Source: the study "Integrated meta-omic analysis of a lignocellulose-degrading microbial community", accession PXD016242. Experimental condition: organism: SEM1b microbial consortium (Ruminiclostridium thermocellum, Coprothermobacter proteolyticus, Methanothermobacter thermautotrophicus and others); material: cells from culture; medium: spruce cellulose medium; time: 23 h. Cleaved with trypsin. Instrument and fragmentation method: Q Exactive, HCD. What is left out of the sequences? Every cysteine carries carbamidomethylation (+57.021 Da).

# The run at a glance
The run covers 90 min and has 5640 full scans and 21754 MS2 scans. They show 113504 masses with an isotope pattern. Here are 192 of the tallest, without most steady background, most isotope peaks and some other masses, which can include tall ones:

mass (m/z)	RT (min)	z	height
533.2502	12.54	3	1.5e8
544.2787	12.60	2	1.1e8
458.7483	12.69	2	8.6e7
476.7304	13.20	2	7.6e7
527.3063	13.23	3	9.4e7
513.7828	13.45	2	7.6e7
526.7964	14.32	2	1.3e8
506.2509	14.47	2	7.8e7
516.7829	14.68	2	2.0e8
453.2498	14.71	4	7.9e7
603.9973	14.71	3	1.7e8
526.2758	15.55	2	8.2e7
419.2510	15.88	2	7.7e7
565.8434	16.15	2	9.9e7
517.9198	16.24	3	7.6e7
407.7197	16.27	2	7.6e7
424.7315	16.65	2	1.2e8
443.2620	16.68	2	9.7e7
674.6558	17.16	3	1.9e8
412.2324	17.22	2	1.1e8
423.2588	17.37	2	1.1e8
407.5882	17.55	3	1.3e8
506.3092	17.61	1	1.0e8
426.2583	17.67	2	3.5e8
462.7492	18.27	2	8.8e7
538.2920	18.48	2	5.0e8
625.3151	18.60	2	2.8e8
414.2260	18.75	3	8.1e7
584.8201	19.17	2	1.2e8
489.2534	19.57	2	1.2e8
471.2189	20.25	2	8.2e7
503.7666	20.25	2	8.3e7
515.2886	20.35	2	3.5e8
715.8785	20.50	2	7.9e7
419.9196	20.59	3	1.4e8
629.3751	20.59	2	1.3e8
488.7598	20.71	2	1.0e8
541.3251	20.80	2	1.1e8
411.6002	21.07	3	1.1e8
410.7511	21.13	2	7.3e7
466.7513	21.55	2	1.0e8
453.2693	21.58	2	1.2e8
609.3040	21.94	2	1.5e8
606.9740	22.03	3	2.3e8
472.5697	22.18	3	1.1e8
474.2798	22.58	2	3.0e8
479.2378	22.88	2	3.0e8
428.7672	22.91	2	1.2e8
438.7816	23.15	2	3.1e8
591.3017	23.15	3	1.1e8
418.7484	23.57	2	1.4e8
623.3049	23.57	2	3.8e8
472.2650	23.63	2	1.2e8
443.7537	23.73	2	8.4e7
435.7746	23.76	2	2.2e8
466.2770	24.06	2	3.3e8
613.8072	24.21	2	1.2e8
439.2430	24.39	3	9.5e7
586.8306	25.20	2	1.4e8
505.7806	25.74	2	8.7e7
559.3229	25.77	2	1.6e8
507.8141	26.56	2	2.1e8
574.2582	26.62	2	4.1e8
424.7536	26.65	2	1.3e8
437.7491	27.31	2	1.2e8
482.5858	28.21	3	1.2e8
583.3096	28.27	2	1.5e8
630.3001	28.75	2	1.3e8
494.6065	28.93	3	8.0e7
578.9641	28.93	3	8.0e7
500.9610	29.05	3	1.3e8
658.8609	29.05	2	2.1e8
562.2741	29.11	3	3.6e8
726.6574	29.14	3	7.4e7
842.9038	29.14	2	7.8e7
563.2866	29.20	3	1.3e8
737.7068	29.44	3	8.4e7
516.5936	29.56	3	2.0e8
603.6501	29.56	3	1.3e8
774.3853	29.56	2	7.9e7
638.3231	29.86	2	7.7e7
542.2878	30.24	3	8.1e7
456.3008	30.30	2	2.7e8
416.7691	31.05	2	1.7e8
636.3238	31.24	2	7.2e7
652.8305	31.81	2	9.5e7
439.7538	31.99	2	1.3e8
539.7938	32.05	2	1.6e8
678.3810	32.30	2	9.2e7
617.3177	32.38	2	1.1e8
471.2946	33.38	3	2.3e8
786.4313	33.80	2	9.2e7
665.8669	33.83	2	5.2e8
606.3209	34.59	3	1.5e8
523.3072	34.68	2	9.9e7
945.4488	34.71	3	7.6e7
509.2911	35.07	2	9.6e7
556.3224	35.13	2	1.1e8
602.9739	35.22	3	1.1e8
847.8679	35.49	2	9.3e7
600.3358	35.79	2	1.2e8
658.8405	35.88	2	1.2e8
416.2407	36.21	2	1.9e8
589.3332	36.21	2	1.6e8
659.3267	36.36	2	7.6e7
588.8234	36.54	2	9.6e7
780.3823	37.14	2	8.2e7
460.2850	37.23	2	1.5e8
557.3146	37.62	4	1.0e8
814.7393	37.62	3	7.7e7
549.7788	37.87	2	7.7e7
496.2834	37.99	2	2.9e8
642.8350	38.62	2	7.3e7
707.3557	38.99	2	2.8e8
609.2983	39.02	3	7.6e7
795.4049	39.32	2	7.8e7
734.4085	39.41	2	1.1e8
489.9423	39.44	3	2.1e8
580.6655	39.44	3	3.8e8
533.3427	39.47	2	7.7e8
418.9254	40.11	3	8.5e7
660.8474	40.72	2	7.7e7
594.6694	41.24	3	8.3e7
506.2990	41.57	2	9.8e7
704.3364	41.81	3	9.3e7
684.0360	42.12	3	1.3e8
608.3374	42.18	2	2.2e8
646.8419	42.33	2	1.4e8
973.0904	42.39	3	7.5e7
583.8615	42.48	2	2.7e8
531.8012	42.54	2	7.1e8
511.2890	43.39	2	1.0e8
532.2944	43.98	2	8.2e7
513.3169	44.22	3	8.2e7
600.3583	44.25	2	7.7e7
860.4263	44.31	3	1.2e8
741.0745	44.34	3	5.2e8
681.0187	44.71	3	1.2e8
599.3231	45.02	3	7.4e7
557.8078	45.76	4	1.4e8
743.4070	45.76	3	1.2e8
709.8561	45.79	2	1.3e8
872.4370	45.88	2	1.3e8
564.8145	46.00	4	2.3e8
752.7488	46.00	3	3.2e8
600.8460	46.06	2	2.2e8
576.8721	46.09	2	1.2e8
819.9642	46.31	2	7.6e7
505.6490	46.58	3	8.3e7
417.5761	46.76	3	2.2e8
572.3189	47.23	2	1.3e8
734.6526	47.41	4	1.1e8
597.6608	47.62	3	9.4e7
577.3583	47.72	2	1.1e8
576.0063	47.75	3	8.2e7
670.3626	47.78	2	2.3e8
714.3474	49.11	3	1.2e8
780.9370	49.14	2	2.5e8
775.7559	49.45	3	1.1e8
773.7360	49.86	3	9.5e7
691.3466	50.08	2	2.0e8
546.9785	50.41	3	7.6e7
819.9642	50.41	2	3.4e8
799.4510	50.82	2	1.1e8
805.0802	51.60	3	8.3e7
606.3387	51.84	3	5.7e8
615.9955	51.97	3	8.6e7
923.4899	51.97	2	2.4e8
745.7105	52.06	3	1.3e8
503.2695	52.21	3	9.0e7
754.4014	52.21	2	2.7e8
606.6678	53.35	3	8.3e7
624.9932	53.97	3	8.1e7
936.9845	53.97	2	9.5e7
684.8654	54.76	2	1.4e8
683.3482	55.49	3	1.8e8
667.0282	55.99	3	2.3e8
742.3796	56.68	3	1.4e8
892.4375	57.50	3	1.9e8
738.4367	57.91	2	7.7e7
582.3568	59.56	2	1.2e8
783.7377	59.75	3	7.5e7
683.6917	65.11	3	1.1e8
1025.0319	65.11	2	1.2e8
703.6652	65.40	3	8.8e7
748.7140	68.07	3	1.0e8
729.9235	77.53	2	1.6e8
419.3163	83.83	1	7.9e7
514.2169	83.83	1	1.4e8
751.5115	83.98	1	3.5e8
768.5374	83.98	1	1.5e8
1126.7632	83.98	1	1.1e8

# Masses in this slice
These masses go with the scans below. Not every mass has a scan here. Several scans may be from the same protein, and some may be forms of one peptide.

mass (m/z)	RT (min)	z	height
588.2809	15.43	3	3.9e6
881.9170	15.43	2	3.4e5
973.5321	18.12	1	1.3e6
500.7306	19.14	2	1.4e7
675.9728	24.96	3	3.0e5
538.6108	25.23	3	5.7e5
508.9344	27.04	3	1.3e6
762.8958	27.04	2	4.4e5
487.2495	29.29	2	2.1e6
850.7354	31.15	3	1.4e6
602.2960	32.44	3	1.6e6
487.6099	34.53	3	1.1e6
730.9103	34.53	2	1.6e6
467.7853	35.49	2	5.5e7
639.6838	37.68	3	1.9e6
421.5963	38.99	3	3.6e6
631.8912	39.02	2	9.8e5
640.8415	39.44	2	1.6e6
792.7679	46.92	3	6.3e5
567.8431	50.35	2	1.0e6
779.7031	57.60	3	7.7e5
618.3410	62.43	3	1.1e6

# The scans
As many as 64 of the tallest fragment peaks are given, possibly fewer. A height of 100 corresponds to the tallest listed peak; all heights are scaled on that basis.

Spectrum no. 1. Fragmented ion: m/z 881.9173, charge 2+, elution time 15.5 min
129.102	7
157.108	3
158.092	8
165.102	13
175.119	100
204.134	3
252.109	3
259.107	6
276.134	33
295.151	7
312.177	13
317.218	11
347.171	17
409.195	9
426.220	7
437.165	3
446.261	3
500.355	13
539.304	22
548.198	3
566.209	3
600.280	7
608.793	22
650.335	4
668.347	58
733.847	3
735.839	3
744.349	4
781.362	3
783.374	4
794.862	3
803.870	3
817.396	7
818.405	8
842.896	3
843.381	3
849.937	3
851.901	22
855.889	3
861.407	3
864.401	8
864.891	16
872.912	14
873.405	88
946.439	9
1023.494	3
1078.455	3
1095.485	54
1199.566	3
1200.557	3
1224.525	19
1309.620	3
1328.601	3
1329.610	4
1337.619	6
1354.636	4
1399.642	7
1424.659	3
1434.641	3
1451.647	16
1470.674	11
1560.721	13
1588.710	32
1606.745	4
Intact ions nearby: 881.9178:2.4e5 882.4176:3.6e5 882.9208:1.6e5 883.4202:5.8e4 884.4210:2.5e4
Match: FQAAENRYDEINHR
Confidence: confident
Protein: Peptide chain release factor 1 (prfA, A3DIL4, Acetivibrio thermocellus)
Ion assignments: y1-H2O at 157.108; y1-NH3 at 158.092; y1 at 175.119; internal NH at 252.109; b2-NH3 at 259.107; b2 at 276.134; y2-NH3 at 295.151; y2 at 312.177; b3 at 347.171; y3 at 426.220; y4 at 539.304; y9-NH3(2+) at 600.280; y9(2+) at 608.793; y5-H2O at 650.335; y5 at 668.347; y12-NH3(2+) at 735.839; y12(2+) at 744.349; y6 at 783.374; b13(2+) at 794.862; b7 at 817.396; b7+i at 818.405; precursor-H2O(2+) at 872.912; precursor-NH3(2+) at 873.405; y7 at 946.439; b9-NH3 at 1078.455; b9 at 1095.485; b10 at 1224.525; a11 at 1309.620; y10-NH3 at 1328.601; y10-NH3+i at 1329.610; b11 at 1337.619; y11-NH3 at 1399.642; b12 at 1451.647; y12-NH3 at 1470.674; a13 at 1560.721; b13 at 1588.710

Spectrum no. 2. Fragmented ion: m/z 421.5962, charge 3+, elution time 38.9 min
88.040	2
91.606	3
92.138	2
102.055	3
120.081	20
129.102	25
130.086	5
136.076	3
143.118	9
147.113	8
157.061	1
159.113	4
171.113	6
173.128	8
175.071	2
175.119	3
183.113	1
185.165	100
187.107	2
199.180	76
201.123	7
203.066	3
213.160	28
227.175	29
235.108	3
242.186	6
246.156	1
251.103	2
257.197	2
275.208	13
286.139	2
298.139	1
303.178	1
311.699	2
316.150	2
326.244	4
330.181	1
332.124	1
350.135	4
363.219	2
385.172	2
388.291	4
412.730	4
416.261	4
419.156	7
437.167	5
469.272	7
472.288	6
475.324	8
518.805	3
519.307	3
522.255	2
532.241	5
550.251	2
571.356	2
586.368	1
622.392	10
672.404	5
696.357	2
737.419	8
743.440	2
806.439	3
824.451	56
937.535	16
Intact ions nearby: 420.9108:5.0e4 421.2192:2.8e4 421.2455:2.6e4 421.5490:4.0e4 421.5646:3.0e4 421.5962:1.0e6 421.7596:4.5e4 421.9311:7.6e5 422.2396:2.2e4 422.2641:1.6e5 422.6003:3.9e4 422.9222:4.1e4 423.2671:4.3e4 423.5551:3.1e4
Match: LLVISDFSLKK
Confidence: confident
Protein: ATPase AAA-type core domain-containing protein (Cthe_2132, A3DHA8, Acetivibrio thermocellus)
Ion assignments: immonium D at 88.040; immonium F at 120.081; y1-H2O at 129.102; y1-NH3 at 130.086; y1 at 147.113; internal IS-CO at 173.128; internal SD-CO at 175.071; internal IS-H2O at 183.113; internal LV-CO at 185.165; a2 at 199.180; internal IS at 201.123; internal SD at 203.066; internal LV at 213.160; b2 at 227.175; internal FS at 235.108; internal LK at 242.186; y2-H2O at 257.197; y2 at 275.208; internal ISD-H2O at 298.139; y5(2+) at 311.699; internal ISD at 316.150; b3 at 326.244; internal SDF-H2O at 332.124; internal SDF at 350.135; y3 at 388.291; y7(2+) at 412.730; internal SDFS at 437.167; y8(2+) at 469.272; y4 at 475.324; y9(2+) at 518.805; y9(2+)+i at 519.307; y5 at 622.392; y6 at 737.419; y7-H2O at 806.439; y7 at 824.451; y8 at 937.535

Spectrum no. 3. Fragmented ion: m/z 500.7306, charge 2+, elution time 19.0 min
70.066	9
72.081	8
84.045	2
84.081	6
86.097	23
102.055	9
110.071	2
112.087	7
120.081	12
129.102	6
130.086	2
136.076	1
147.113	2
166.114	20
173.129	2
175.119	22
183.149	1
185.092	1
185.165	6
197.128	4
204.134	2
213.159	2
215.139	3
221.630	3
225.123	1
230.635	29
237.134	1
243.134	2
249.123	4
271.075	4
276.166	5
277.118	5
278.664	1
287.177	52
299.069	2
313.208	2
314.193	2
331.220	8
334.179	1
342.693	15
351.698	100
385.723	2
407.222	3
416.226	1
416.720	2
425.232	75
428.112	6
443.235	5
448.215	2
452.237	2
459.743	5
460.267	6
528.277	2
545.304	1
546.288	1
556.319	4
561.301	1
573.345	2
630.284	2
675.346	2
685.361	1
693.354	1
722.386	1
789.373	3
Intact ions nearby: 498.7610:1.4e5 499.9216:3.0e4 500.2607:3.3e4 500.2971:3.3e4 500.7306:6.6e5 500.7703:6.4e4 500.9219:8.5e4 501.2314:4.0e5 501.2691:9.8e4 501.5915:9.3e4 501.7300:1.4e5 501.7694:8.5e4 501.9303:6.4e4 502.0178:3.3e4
Match: none found

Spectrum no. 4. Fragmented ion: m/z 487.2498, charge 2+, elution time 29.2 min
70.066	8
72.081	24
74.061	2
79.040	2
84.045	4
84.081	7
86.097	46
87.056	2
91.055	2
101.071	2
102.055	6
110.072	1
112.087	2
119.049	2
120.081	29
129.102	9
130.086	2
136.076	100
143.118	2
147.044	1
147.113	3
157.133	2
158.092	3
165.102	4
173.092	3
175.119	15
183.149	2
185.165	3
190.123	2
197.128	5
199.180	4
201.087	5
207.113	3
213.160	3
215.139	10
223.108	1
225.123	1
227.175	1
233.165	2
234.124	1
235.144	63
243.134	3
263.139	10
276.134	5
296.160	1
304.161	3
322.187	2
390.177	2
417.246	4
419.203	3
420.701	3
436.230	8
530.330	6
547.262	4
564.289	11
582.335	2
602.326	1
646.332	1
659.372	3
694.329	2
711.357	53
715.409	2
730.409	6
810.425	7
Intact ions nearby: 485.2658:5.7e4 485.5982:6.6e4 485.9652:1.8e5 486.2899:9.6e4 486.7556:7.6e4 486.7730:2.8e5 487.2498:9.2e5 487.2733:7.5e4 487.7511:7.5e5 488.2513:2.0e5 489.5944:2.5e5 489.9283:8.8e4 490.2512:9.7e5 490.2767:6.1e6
Match: YVFQNFR
Confidence: confident
Protein: ATPase AAA-type core domain-containing protein (Cthe_2132, A3DHA8, Acetivibrio thermocellus)
Ion assignments: immonium V at 72.081; immonium Q-NH3 at 84.045; immonium N at 87.056; immonium Q at 101.071; immonium R-NH3 at 112.087; immonium F at 120.081; immonium Y at 136.076; y1-NH3 at 158.092; y1 at 175.119; a2 at 235.144; b2 at 263.139; internal FQ at 276.134; y2 at 322.187; internal FQN at 390.177; y3-NH3 at 419.203; y3 at 436.230; y4-NH3 at 547.262; y4 at 564.289; y5-NH3 at 694.329; y5 at 711.357; y6 at 810.425

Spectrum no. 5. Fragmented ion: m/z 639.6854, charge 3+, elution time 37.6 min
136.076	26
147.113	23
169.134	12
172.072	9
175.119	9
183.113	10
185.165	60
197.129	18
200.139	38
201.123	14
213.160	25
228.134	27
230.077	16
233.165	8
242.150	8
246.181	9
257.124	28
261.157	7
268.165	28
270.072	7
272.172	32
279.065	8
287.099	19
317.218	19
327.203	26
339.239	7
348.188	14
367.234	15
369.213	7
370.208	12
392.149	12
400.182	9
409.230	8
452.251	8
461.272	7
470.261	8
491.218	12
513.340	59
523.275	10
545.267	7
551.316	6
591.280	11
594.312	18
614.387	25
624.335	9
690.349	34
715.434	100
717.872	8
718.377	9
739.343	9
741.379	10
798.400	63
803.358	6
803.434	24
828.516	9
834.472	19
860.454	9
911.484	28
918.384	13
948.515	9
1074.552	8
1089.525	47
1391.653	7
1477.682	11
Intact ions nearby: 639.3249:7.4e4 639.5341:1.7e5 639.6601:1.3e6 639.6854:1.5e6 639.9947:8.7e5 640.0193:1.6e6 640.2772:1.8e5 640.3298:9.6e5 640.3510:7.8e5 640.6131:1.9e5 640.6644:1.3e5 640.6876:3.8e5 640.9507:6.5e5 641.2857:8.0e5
Match: GAQLIFTTHNPIYLSNK
Confidence: probable
Protein: ATPase AAA-type core domain-containing protein (Cthe_2132, A3DHA8, Acetivibrio thermocellus)
Ion assignments: immonium Y at 136.076; y1 at 147.113; b3 at 257.124; y2 at 261.157; y3 at 348.188; y6(2+) at 369.213; b4 at 370.208; y7-NH3(2+) at 409.230; y4 at 461.272; y5 at 624.335; y12(2+) at 717.872; y12(2+)+i at 718.377; y7 at 834.472; y8 at 948.515

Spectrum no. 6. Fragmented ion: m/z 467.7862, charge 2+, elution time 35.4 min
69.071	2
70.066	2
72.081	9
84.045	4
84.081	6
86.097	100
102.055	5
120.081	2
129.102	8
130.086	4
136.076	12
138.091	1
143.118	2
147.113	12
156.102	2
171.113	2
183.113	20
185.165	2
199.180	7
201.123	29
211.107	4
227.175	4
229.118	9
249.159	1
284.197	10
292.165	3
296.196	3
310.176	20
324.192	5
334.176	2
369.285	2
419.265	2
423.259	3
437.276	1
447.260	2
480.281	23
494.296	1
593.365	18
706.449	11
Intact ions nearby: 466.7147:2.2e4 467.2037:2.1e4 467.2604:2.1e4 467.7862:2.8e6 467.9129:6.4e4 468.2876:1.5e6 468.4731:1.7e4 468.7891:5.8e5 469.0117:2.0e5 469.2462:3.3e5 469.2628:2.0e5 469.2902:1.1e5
Match: none found

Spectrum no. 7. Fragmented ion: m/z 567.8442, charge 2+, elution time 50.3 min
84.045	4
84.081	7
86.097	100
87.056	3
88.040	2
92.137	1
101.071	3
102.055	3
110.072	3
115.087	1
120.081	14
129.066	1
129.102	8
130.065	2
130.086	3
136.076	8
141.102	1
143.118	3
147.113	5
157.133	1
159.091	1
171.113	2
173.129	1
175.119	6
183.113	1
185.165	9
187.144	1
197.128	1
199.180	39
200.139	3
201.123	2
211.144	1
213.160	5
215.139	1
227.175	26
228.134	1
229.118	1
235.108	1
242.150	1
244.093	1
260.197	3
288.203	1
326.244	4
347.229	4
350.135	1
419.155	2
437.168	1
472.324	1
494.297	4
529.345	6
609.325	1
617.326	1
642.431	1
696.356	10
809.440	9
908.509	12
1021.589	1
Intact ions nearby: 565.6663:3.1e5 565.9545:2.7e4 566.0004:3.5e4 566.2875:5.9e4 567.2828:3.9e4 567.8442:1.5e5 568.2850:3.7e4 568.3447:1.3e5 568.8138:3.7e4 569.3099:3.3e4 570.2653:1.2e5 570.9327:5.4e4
Compared with scan 2, this peptide measures about 128.09 Da lighter. Recurring here: scan 2's b2, b3 and y1. Shifted by that mass: scan 2's y3 to 260.197 (y2 here), y4 to 347.229 (y3 here), y5 to 494.297 (y4 here), y6 to 609.325 (y5 here), y7 to 696.356 (y6 here).
Match: LLVISDFSLK
Confidence: confident
Protein: ATPase AAA-type core domain-containing protein (Cthe_2132, A3DHA8, Acetivibrio thermocellus)
Ion assignments: immonium K-NH3 at 84.081; immonium L/I at 86.097; immonium D at 88.040; immonium F at 120.081; y1-H2O at 129.102; y1-NH3 at 130.086; y1 at 147.113; internal IS-CO at 173.129; internal IS-H2O at 183.113; internal LV-CO at 185.165; a2 at 199.180; internal IS at 201.123; internal LV at 213.160; b2 at 227.175; internal FS at 235.108; y2 at 260.197; b3 at 326.244; y3 at 347.229; internal SDF at 350.135; internal SDFS at 437.168; y4 at 494.297; y5 at 609.325; y6 at 696.356; y7 at 809.440; y8 at 908.509; y9 at 1021.589

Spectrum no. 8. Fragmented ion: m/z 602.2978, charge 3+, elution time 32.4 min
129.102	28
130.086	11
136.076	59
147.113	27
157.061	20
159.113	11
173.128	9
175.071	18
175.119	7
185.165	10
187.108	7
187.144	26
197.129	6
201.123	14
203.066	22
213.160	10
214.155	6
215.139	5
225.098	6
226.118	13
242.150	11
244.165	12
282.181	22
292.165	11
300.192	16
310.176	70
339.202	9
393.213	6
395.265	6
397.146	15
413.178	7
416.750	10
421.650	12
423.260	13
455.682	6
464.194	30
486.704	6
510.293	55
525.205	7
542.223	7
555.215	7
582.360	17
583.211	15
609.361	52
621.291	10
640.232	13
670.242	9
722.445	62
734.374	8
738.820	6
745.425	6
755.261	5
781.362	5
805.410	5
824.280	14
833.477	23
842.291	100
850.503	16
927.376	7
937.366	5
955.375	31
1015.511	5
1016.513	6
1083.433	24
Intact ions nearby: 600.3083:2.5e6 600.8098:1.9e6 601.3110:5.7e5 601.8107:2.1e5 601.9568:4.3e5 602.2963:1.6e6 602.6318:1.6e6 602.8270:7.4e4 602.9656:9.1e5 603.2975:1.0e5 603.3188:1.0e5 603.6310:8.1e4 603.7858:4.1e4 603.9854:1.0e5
Match: SDDQHSGDIQLVSIYK
Confidence: confident
Protein: ATPase AAA-type core domain-containing protein (Cthe_2132, A3DHA8, Acetivibrio thermocellus)
Ion assignments: y1-H2O at 129.102; y1-NH3 at 130.086; immonium Y at 136.076; y1 at 147.113; internal VS-CO at 159.113; internal SI-CO at 173.128; a2 at 175.071; internal LV-CO at 185.165; internal VS at 187.108; internal SI at 201.123; b2 at 203.066; internal LV at 213.160; internal IQ-CO at 214.155; internal HS at 225.098; internal IQ at 242.150; internal LVS-H2O at 282.181; y2-H2O at 292.165; internal LVS at 300.192; y2 at 310.176; internal HSGD at 397.146; y7-H2O(2+) at 416.750; b8(2+) at 421.650; y3 at 423.260; y4 at 510.293; b10(2+) at 542.223; a5 at 555.215; b5 at 583.211; y5 at 609.361; b6 at 670.242; y6 at 722.445; b8-H2O at 824.280; y7-NH3 at 833.477; b8 at 842.291; y7 at 850.503; a9 at 927.376; b9-H2O at 937.366; b9 at 955.375; b10 at 1083.433
Probable second peptide in the scan: KTEDFIAEQYPQIPK/3 at m/z 602.98, with y2 at 244.165; y5 at 582.360; b5 at 621.291; b6 at 734.374; y6 at 745.425; b7 at 805.410

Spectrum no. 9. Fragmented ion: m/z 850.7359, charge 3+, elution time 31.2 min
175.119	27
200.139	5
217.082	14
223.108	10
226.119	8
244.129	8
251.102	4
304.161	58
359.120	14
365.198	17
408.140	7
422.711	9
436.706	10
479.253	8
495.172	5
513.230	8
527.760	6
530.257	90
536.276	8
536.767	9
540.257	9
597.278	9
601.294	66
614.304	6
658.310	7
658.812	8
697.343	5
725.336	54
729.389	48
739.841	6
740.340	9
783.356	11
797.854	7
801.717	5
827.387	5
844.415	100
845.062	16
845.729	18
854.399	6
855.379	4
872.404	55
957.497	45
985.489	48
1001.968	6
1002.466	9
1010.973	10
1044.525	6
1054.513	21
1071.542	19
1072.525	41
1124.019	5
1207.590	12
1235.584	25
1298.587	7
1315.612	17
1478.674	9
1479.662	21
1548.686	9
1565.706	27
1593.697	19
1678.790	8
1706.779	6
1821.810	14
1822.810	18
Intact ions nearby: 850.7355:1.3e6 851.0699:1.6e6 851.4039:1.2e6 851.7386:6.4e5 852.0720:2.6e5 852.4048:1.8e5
Match: unassigned

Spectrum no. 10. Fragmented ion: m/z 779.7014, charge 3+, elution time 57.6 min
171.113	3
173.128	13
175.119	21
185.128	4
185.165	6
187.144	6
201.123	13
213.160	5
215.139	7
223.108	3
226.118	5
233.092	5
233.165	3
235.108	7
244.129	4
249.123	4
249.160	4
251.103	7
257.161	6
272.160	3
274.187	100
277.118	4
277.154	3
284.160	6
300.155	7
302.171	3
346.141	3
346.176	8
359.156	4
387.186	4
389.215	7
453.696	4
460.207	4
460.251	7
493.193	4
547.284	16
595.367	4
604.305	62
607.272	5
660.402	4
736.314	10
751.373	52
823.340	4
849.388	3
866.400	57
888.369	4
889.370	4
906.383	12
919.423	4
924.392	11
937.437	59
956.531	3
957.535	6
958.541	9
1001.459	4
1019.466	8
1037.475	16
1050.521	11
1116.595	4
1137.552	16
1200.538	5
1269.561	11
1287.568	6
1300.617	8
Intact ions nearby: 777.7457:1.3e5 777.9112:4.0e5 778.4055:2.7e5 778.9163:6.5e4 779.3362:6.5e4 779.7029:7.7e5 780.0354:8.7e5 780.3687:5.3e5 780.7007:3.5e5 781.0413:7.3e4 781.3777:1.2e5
Match: DKDTFESTIYSLADFGSADVR
Confidence: confident
Protein: ATPase AAA-type core domain-containing protein (Cthe_2132, A3DHA8, Acetivibrio thermocellus)
Ion assignments: internal SL-CO at 173.128; y1 at 175.119; internal LA at 185.128; internal TI-CO at 187.144; internal SL at 201.123; internal TI at 215.139; internal YS-CO at 223.108; b2-H2O at 226.118; internal YS-H2O at 233.092; b2 at 244.129; internal TF at 249.123; internal IY-CO at 249.160; internal YS at 251.103; y2-NH3 at 257.161; internal SLA at 272.160; y2 at 274.187; internal FE at 277.118; internal IY at 277.154; internal STI-H2O at 284.160; internal LAD at 300.155; internal STI at 302.171; b3 at 359.156; internal SLAD at 387.186; y3 at 389.215; b8-H2O(2+) at 453.696; b4 at 460.207; y4 at 460.251; internal DTFE at 493.193; y5 at 547.284; y6 at 604.305; b5 at 607.272; b6 at 736.314; y7 at 751.373; b7 at 823.340; y8 at 866.400; b8-H2O at 906.383; y9-H2O at 919.423; b8 at 924.392; y9 at 937.437; b9-H2O at 1019.466; b9 at 1037.475; y10 at 1050.521; y11 at 1137.552; b10 at 1200.538; b11-H2O at 1269.561; b11 at 1287.568; y12 at 1300.617

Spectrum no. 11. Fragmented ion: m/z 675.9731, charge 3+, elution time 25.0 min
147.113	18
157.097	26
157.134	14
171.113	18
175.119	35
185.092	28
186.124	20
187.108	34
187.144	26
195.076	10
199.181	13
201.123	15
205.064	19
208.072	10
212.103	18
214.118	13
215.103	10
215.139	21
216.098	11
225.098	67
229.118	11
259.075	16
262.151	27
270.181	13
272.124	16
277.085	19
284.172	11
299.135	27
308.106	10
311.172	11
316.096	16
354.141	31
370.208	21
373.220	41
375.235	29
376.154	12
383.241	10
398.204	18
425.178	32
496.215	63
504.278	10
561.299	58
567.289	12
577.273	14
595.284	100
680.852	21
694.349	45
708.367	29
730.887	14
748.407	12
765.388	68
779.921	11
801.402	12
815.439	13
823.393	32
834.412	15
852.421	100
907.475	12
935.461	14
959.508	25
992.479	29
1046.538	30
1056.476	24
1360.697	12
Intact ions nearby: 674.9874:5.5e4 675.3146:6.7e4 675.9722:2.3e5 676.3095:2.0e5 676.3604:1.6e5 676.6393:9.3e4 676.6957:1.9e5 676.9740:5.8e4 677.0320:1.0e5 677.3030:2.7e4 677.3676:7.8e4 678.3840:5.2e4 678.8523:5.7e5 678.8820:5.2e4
Match: SHEAAVVEM[+15.9949]GM[+15.9949]SGFGEISR
Confidence: confident
Protein: UDP-N-acetylmuramoyl-tripeptide--D-alanyl-D-alanine ligase (murF, A3DE30, Acetivibrio thermocellus)
Ion assignments: internal AV at 171.113; y1 at 175.119; internal IS at 201.123; internal M[+15.9949]G at 205.064; b2 at 225.098; internal VE at 229.118; internal EM[+15.9949]-H2O at 259.075; y2 at 262.151; internal AVV at 270.181; internal EAA at 272.124; internal EM[+15.9949] at 277.085; b3 at 354.141; y3 at 375.235; internal VEM[+15.9949] at 376.154; b4 at 425.178; b5 at 496.215; y4 at 504.278; y5 at 561.299; a6 at 567.289; b6-H2O at 577.273; b6 at 595.284; b7 at 694.349; y6 at 708.367; y7 at 765.388; b8 at 823.393; y8-H2O at 834.412; y8 at 852.421; y9-CH4SO at 935.461; y10-CH4SO at 992.479; y10 at 1056.476

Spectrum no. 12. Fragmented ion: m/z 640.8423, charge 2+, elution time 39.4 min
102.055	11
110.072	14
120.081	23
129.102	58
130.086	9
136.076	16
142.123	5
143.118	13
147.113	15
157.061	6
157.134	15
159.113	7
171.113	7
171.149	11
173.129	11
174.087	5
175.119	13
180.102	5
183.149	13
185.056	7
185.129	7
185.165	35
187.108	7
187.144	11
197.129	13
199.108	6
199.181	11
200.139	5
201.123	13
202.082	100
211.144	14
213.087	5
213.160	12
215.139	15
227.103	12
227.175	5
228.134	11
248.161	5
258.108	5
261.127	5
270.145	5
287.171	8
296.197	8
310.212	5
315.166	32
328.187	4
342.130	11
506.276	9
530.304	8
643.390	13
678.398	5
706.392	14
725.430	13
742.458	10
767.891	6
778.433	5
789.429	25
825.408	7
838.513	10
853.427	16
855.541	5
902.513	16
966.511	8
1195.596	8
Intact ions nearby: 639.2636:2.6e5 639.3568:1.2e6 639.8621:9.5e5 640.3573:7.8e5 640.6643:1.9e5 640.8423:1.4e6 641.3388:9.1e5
Match: SNIIM[+15.9949]SLALM[+15.9949]R
Confidence: confident
Protein: ATPase AAA-type core domain-containing protein (Cthe_2132, A3DHA8, Acetivibrio thermocellus)
Ion assignments: a2 at 174.087; y1 at 175.119; b2-NH3 at 185.056; b2 at 202.082; a3 at 287.171; b3 at 315.166; y4 at 506.276; y6 at 706.392; y7-CH4SO at 789.429; y7 at 853.427; y8-CH4SO at 902.513; y8 at 966.511

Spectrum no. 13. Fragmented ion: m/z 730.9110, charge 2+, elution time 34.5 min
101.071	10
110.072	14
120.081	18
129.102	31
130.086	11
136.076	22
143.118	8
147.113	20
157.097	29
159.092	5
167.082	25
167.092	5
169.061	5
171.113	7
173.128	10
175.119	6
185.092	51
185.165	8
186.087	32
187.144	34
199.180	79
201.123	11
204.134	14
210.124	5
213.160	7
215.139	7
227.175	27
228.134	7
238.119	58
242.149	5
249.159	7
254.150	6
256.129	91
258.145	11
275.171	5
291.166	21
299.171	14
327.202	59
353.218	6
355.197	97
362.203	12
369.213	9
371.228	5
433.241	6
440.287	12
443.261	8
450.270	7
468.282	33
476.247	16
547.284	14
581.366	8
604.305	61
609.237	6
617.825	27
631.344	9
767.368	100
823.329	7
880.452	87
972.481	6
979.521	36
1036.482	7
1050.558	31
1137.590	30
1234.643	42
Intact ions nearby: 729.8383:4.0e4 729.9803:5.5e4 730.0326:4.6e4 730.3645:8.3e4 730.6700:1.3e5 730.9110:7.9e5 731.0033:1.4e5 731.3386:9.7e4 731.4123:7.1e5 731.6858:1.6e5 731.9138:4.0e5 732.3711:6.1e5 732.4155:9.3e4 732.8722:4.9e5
Match: ILPSAVIYGANASGK
Confidence: confident
Protein: ATPase AAA-type core domain-containing protein (Cthe_2132, A3DHA8, Acetivibrio thermocellus)
Ion assignments: y1-H2O at 129.102; y1-NH3 at 130.086; immonium Y at 136.076; internal AV-CO at 143.118; y1 at 147.113; internal PS-CO at 157.097; internal PS-H2O at 167.082; internal AV at 171.113; internal PS at 185.092; internal VI-CO at 185.165; internal AN at 186.087; a2 at 199.180; y2 at 204.134; internal VI at 213.160; b2 at 227.175; internal PSA-H2O at 238.119; internal PSA at 256.129; internal SAV at 258.145; y3 at 291.166; internal PSAV at 355.197; y4 at 362.203; internal LPSA at 369.213; internal SAVI at 371.228; internal PSAVI at 468.282; y5 at 476.247; y6 at 547.284; b6 at 581.366; y7 at 604.305; y13(2+) at 617.825; internal PSAVIY at 631.344; y8 at 767.368; y9 at 880.452; y10 at 979.521; y11 at 1050.558; y12 at 1137.590; y13 at 1234.643

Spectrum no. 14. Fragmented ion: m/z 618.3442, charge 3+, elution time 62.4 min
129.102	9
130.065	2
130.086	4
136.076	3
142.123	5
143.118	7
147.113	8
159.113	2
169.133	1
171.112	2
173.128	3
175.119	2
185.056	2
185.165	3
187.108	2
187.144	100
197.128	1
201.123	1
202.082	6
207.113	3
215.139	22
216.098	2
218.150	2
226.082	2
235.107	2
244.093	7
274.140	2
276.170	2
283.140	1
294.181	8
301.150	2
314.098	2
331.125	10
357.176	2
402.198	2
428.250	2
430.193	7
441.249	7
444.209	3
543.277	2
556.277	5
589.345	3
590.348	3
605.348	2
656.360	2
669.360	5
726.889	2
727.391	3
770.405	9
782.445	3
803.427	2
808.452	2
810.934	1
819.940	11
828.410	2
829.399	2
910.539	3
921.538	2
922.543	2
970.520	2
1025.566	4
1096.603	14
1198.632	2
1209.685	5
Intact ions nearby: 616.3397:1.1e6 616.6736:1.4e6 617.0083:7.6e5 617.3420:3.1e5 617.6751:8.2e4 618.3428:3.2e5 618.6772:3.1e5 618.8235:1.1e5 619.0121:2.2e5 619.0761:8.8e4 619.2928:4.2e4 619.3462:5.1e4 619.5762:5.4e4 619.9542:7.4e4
Match: TIVSNEIADKIIDFFK
Confidence: confident
Protein: ATPase AAA-type core domain-containing protein (Cthe_2132, A3DHA8, Acetivibrio thermocellus)
Ion assignments: y1-H2O at 129.102; y1-NH3 at 130.086; y1 at 147.113; internal VS-CO at 159.113; internal VS at 187.108; a2 at 187.144; b2-H2O at 197.128; internal SN at 202.082; b2 at 215.139; internal NE-CO at 216.098; internal NE-H2O at 226.082; internal NE at 244.093; y2-H2O at 276.170; internal VSN-H2O at 283.140; y2 at 294.181; internal VSN at 301.150; internal SNE at 331.125; internal NEI at 357.176; internal IADK at 428.250; internal VSNE at 430.193; y3 at 441.249; internal SNEI at 444.209; y4 at 556.277; y10(2+) at 605.348; y5 at 669.360; y12(2+) at 726.889; y12(2+)+i at 727.391; y13(2+) at 770.405; y6 at 782.445; y14-H2O(2+) at 810.934; y14(2+) at 819.940; y7 at 910.539; y8 at 1025.566; y9 at 1096.603; y10 at 1209.685

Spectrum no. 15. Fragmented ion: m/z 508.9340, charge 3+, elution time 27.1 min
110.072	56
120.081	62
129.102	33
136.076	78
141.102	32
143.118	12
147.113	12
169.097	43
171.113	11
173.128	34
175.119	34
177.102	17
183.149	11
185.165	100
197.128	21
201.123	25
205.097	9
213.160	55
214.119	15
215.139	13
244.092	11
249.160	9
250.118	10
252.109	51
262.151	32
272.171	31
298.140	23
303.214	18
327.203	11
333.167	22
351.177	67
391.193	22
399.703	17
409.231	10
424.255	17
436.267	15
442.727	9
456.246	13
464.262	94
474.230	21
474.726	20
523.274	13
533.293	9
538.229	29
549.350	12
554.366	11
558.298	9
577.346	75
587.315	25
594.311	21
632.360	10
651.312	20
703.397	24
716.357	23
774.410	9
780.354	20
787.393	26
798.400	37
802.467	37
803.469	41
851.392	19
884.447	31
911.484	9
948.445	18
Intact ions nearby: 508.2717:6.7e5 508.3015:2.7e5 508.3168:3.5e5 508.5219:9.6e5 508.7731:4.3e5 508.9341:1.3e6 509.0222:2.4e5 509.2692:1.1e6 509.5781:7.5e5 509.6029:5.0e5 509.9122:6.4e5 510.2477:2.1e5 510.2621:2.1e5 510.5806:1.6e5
Match: HNVIIPAELM[+15.9949]ESR
Confidence: confident
Protein: ATPase AAA-type core domain-containing protein (Cthe_2132, A3DHA8, Acetivibrio thermocellus)
Ion assignments: immonium H at 110.072; y1 at 175.119; b2 at 252.109; y2 at 262.151; internal PAE at 298.140; internal NVI at 327.203; b3-H2O at 333.167; b3 at 351.177; y3 at 391.193; a4 at 436.267; y8-CH4SO(2+) at 442.727; b4 at 464.262; y4-CH4SO at 474.230; y8(2+) at 474.726; y4 at 538.229; a5 at 549.350; b5 at 577.346; y5-CH4SO at 587.315; y5 at 651.312; y6-CH4SO at 716.357; y6 at 780.354; y7-CH4SO at 787.393; y7 at 851.392; y8-CH4SO at 884.447; y8 at 948.445
Probable second peptide in the scan: VIVAVSEGIK/2 at m/z 507.82, with y1 at 147.113; b2 at 213.160; y5 at 533.293; y6 at 632.360; y7 at 703.397; y8 at 802.467

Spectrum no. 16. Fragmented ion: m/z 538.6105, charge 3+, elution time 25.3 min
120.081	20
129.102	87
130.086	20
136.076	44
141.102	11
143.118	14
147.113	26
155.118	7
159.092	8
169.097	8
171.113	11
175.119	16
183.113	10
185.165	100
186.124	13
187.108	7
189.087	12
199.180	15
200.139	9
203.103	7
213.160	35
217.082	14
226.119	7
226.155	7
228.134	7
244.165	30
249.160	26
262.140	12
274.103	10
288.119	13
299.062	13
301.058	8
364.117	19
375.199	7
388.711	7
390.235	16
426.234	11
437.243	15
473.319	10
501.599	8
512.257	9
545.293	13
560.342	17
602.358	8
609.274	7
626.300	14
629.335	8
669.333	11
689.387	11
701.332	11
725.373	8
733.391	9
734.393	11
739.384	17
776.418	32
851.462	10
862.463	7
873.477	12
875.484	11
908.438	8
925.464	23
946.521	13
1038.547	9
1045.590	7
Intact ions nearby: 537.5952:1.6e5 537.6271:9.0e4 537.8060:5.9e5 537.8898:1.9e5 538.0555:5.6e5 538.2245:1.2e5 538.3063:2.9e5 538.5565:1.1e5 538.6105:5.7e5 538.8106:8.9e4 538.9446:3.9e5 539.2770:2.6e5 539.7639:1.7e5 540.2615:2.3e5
Match: IVSEM[+15.9949]LWINHNNK
Confidence: confident
Protein: ATPase AAA-type core domain-containing protein (Cthe_2132, A3DHA8, Acetivibrio thermocellus)
Ion assignments: y1-H2O at 129.102; y1-NH3 at 130.086; y1 at 147.113; immonium W at 159.092; a2 at 185.165; b2 at 213.160; internal SEM[+15.9949] at 364.117; y3 at 375.199; y4 at 512.257; y5-NH3 at 609.274; y5 at 626.300; y11-CH4SO(2+) at 669.333; y11(2+) at 701.332; y6 at 739.384; y7-NH3 at 908.438; y7 at 925.464; y8 at 1038.547

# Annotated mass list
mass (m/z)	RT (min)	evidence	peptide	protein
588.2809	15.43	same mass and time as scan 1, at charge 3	FQAAENRYDEINHR	prfA
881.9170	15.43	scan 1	FQAAENRYDEINHR	prfA
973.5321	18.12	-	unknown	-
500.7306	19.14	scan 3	unknown	-
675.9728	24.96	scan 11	SHEAAVVEM[+15.9949]GM[+15.9949]SGFGEISR	murF
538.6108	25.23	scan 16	IVSEM[+15.9949]LWINHNNK	ATPase AAA-type core domain-containing protein (A3DHA8)
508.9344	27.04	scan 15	HNVIIPAELM[+15.9949]ESR	ATPase AAA-type core domain-containing protein (A3DHA8)
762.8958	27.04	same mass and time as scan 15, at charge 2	HNVIIPAELM[+15.9949]ESR	ATPase AAA-type core domain-containing protein (A3DHA8)
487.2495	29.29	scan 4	YVFQNFR	ATPase AAA-type core domain-containing protein (A3DHA8)
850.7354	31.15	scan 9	unknown	-
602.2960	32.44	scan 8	SDDQHSGDIQLVSIYK	ATPase AAA-type core domain-containing protein (A3DHA8)
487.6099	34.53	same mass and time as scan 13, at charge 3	ILPSAVIYGANASGK	ATPase AAA-type core domain-containing protein (A3DHA8)
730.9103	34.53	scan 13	ILPSAVIYGANASGK	ATPase AAA-type core domain-containing protein (A3DHA8)
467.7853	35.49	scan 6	unknown	-
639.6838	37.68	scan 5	GAQLIFTTHNPIYLSNK	ATPase AAA-type core domain-containing protein (A3DHA8)
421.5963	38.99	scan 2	LLVISDFSLKK	ATPase AAA-type core domain-containing protein (A3DHA8)
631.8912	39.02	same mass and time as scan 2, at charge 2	LLVISDFSLKK	ATPase AAA-type core domain-containing protein (A3DHA8)
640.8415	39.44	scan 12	SNIIM[+15.9949]SLALM[+15.9949]R	ATPase AAA-type core domain-containing protein (A3DHA8)
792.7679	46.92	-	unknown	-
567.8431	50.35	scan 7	LLVISDFSLK	ATPase AAA-type core domain-containing protein (A3DHA8)
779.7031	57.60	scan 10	DKDTFESTIYSLADFGSADVR	ATPase AAA-type core domain-containing protein (A3DHA8)
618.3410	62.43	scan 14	TIVSNEIADKIIDFFK	ATPase AAA-type core domain-containing protein (A3DHA8)

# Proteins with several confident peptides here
- Scans 2, 4, 5, 7, 8, 10, 12, 13, 14, 15 and 16: 11 peptides of ATPase AAA-type core domain-containing protein (Cthe_2132, A3DHA8, Acetivibrio thermocellus). These scans cover residues 5-11, 41-66, 129-141, 196-211, 214-224, 266-281, 285-297, 349-365 and 378-398 of its 432 residues.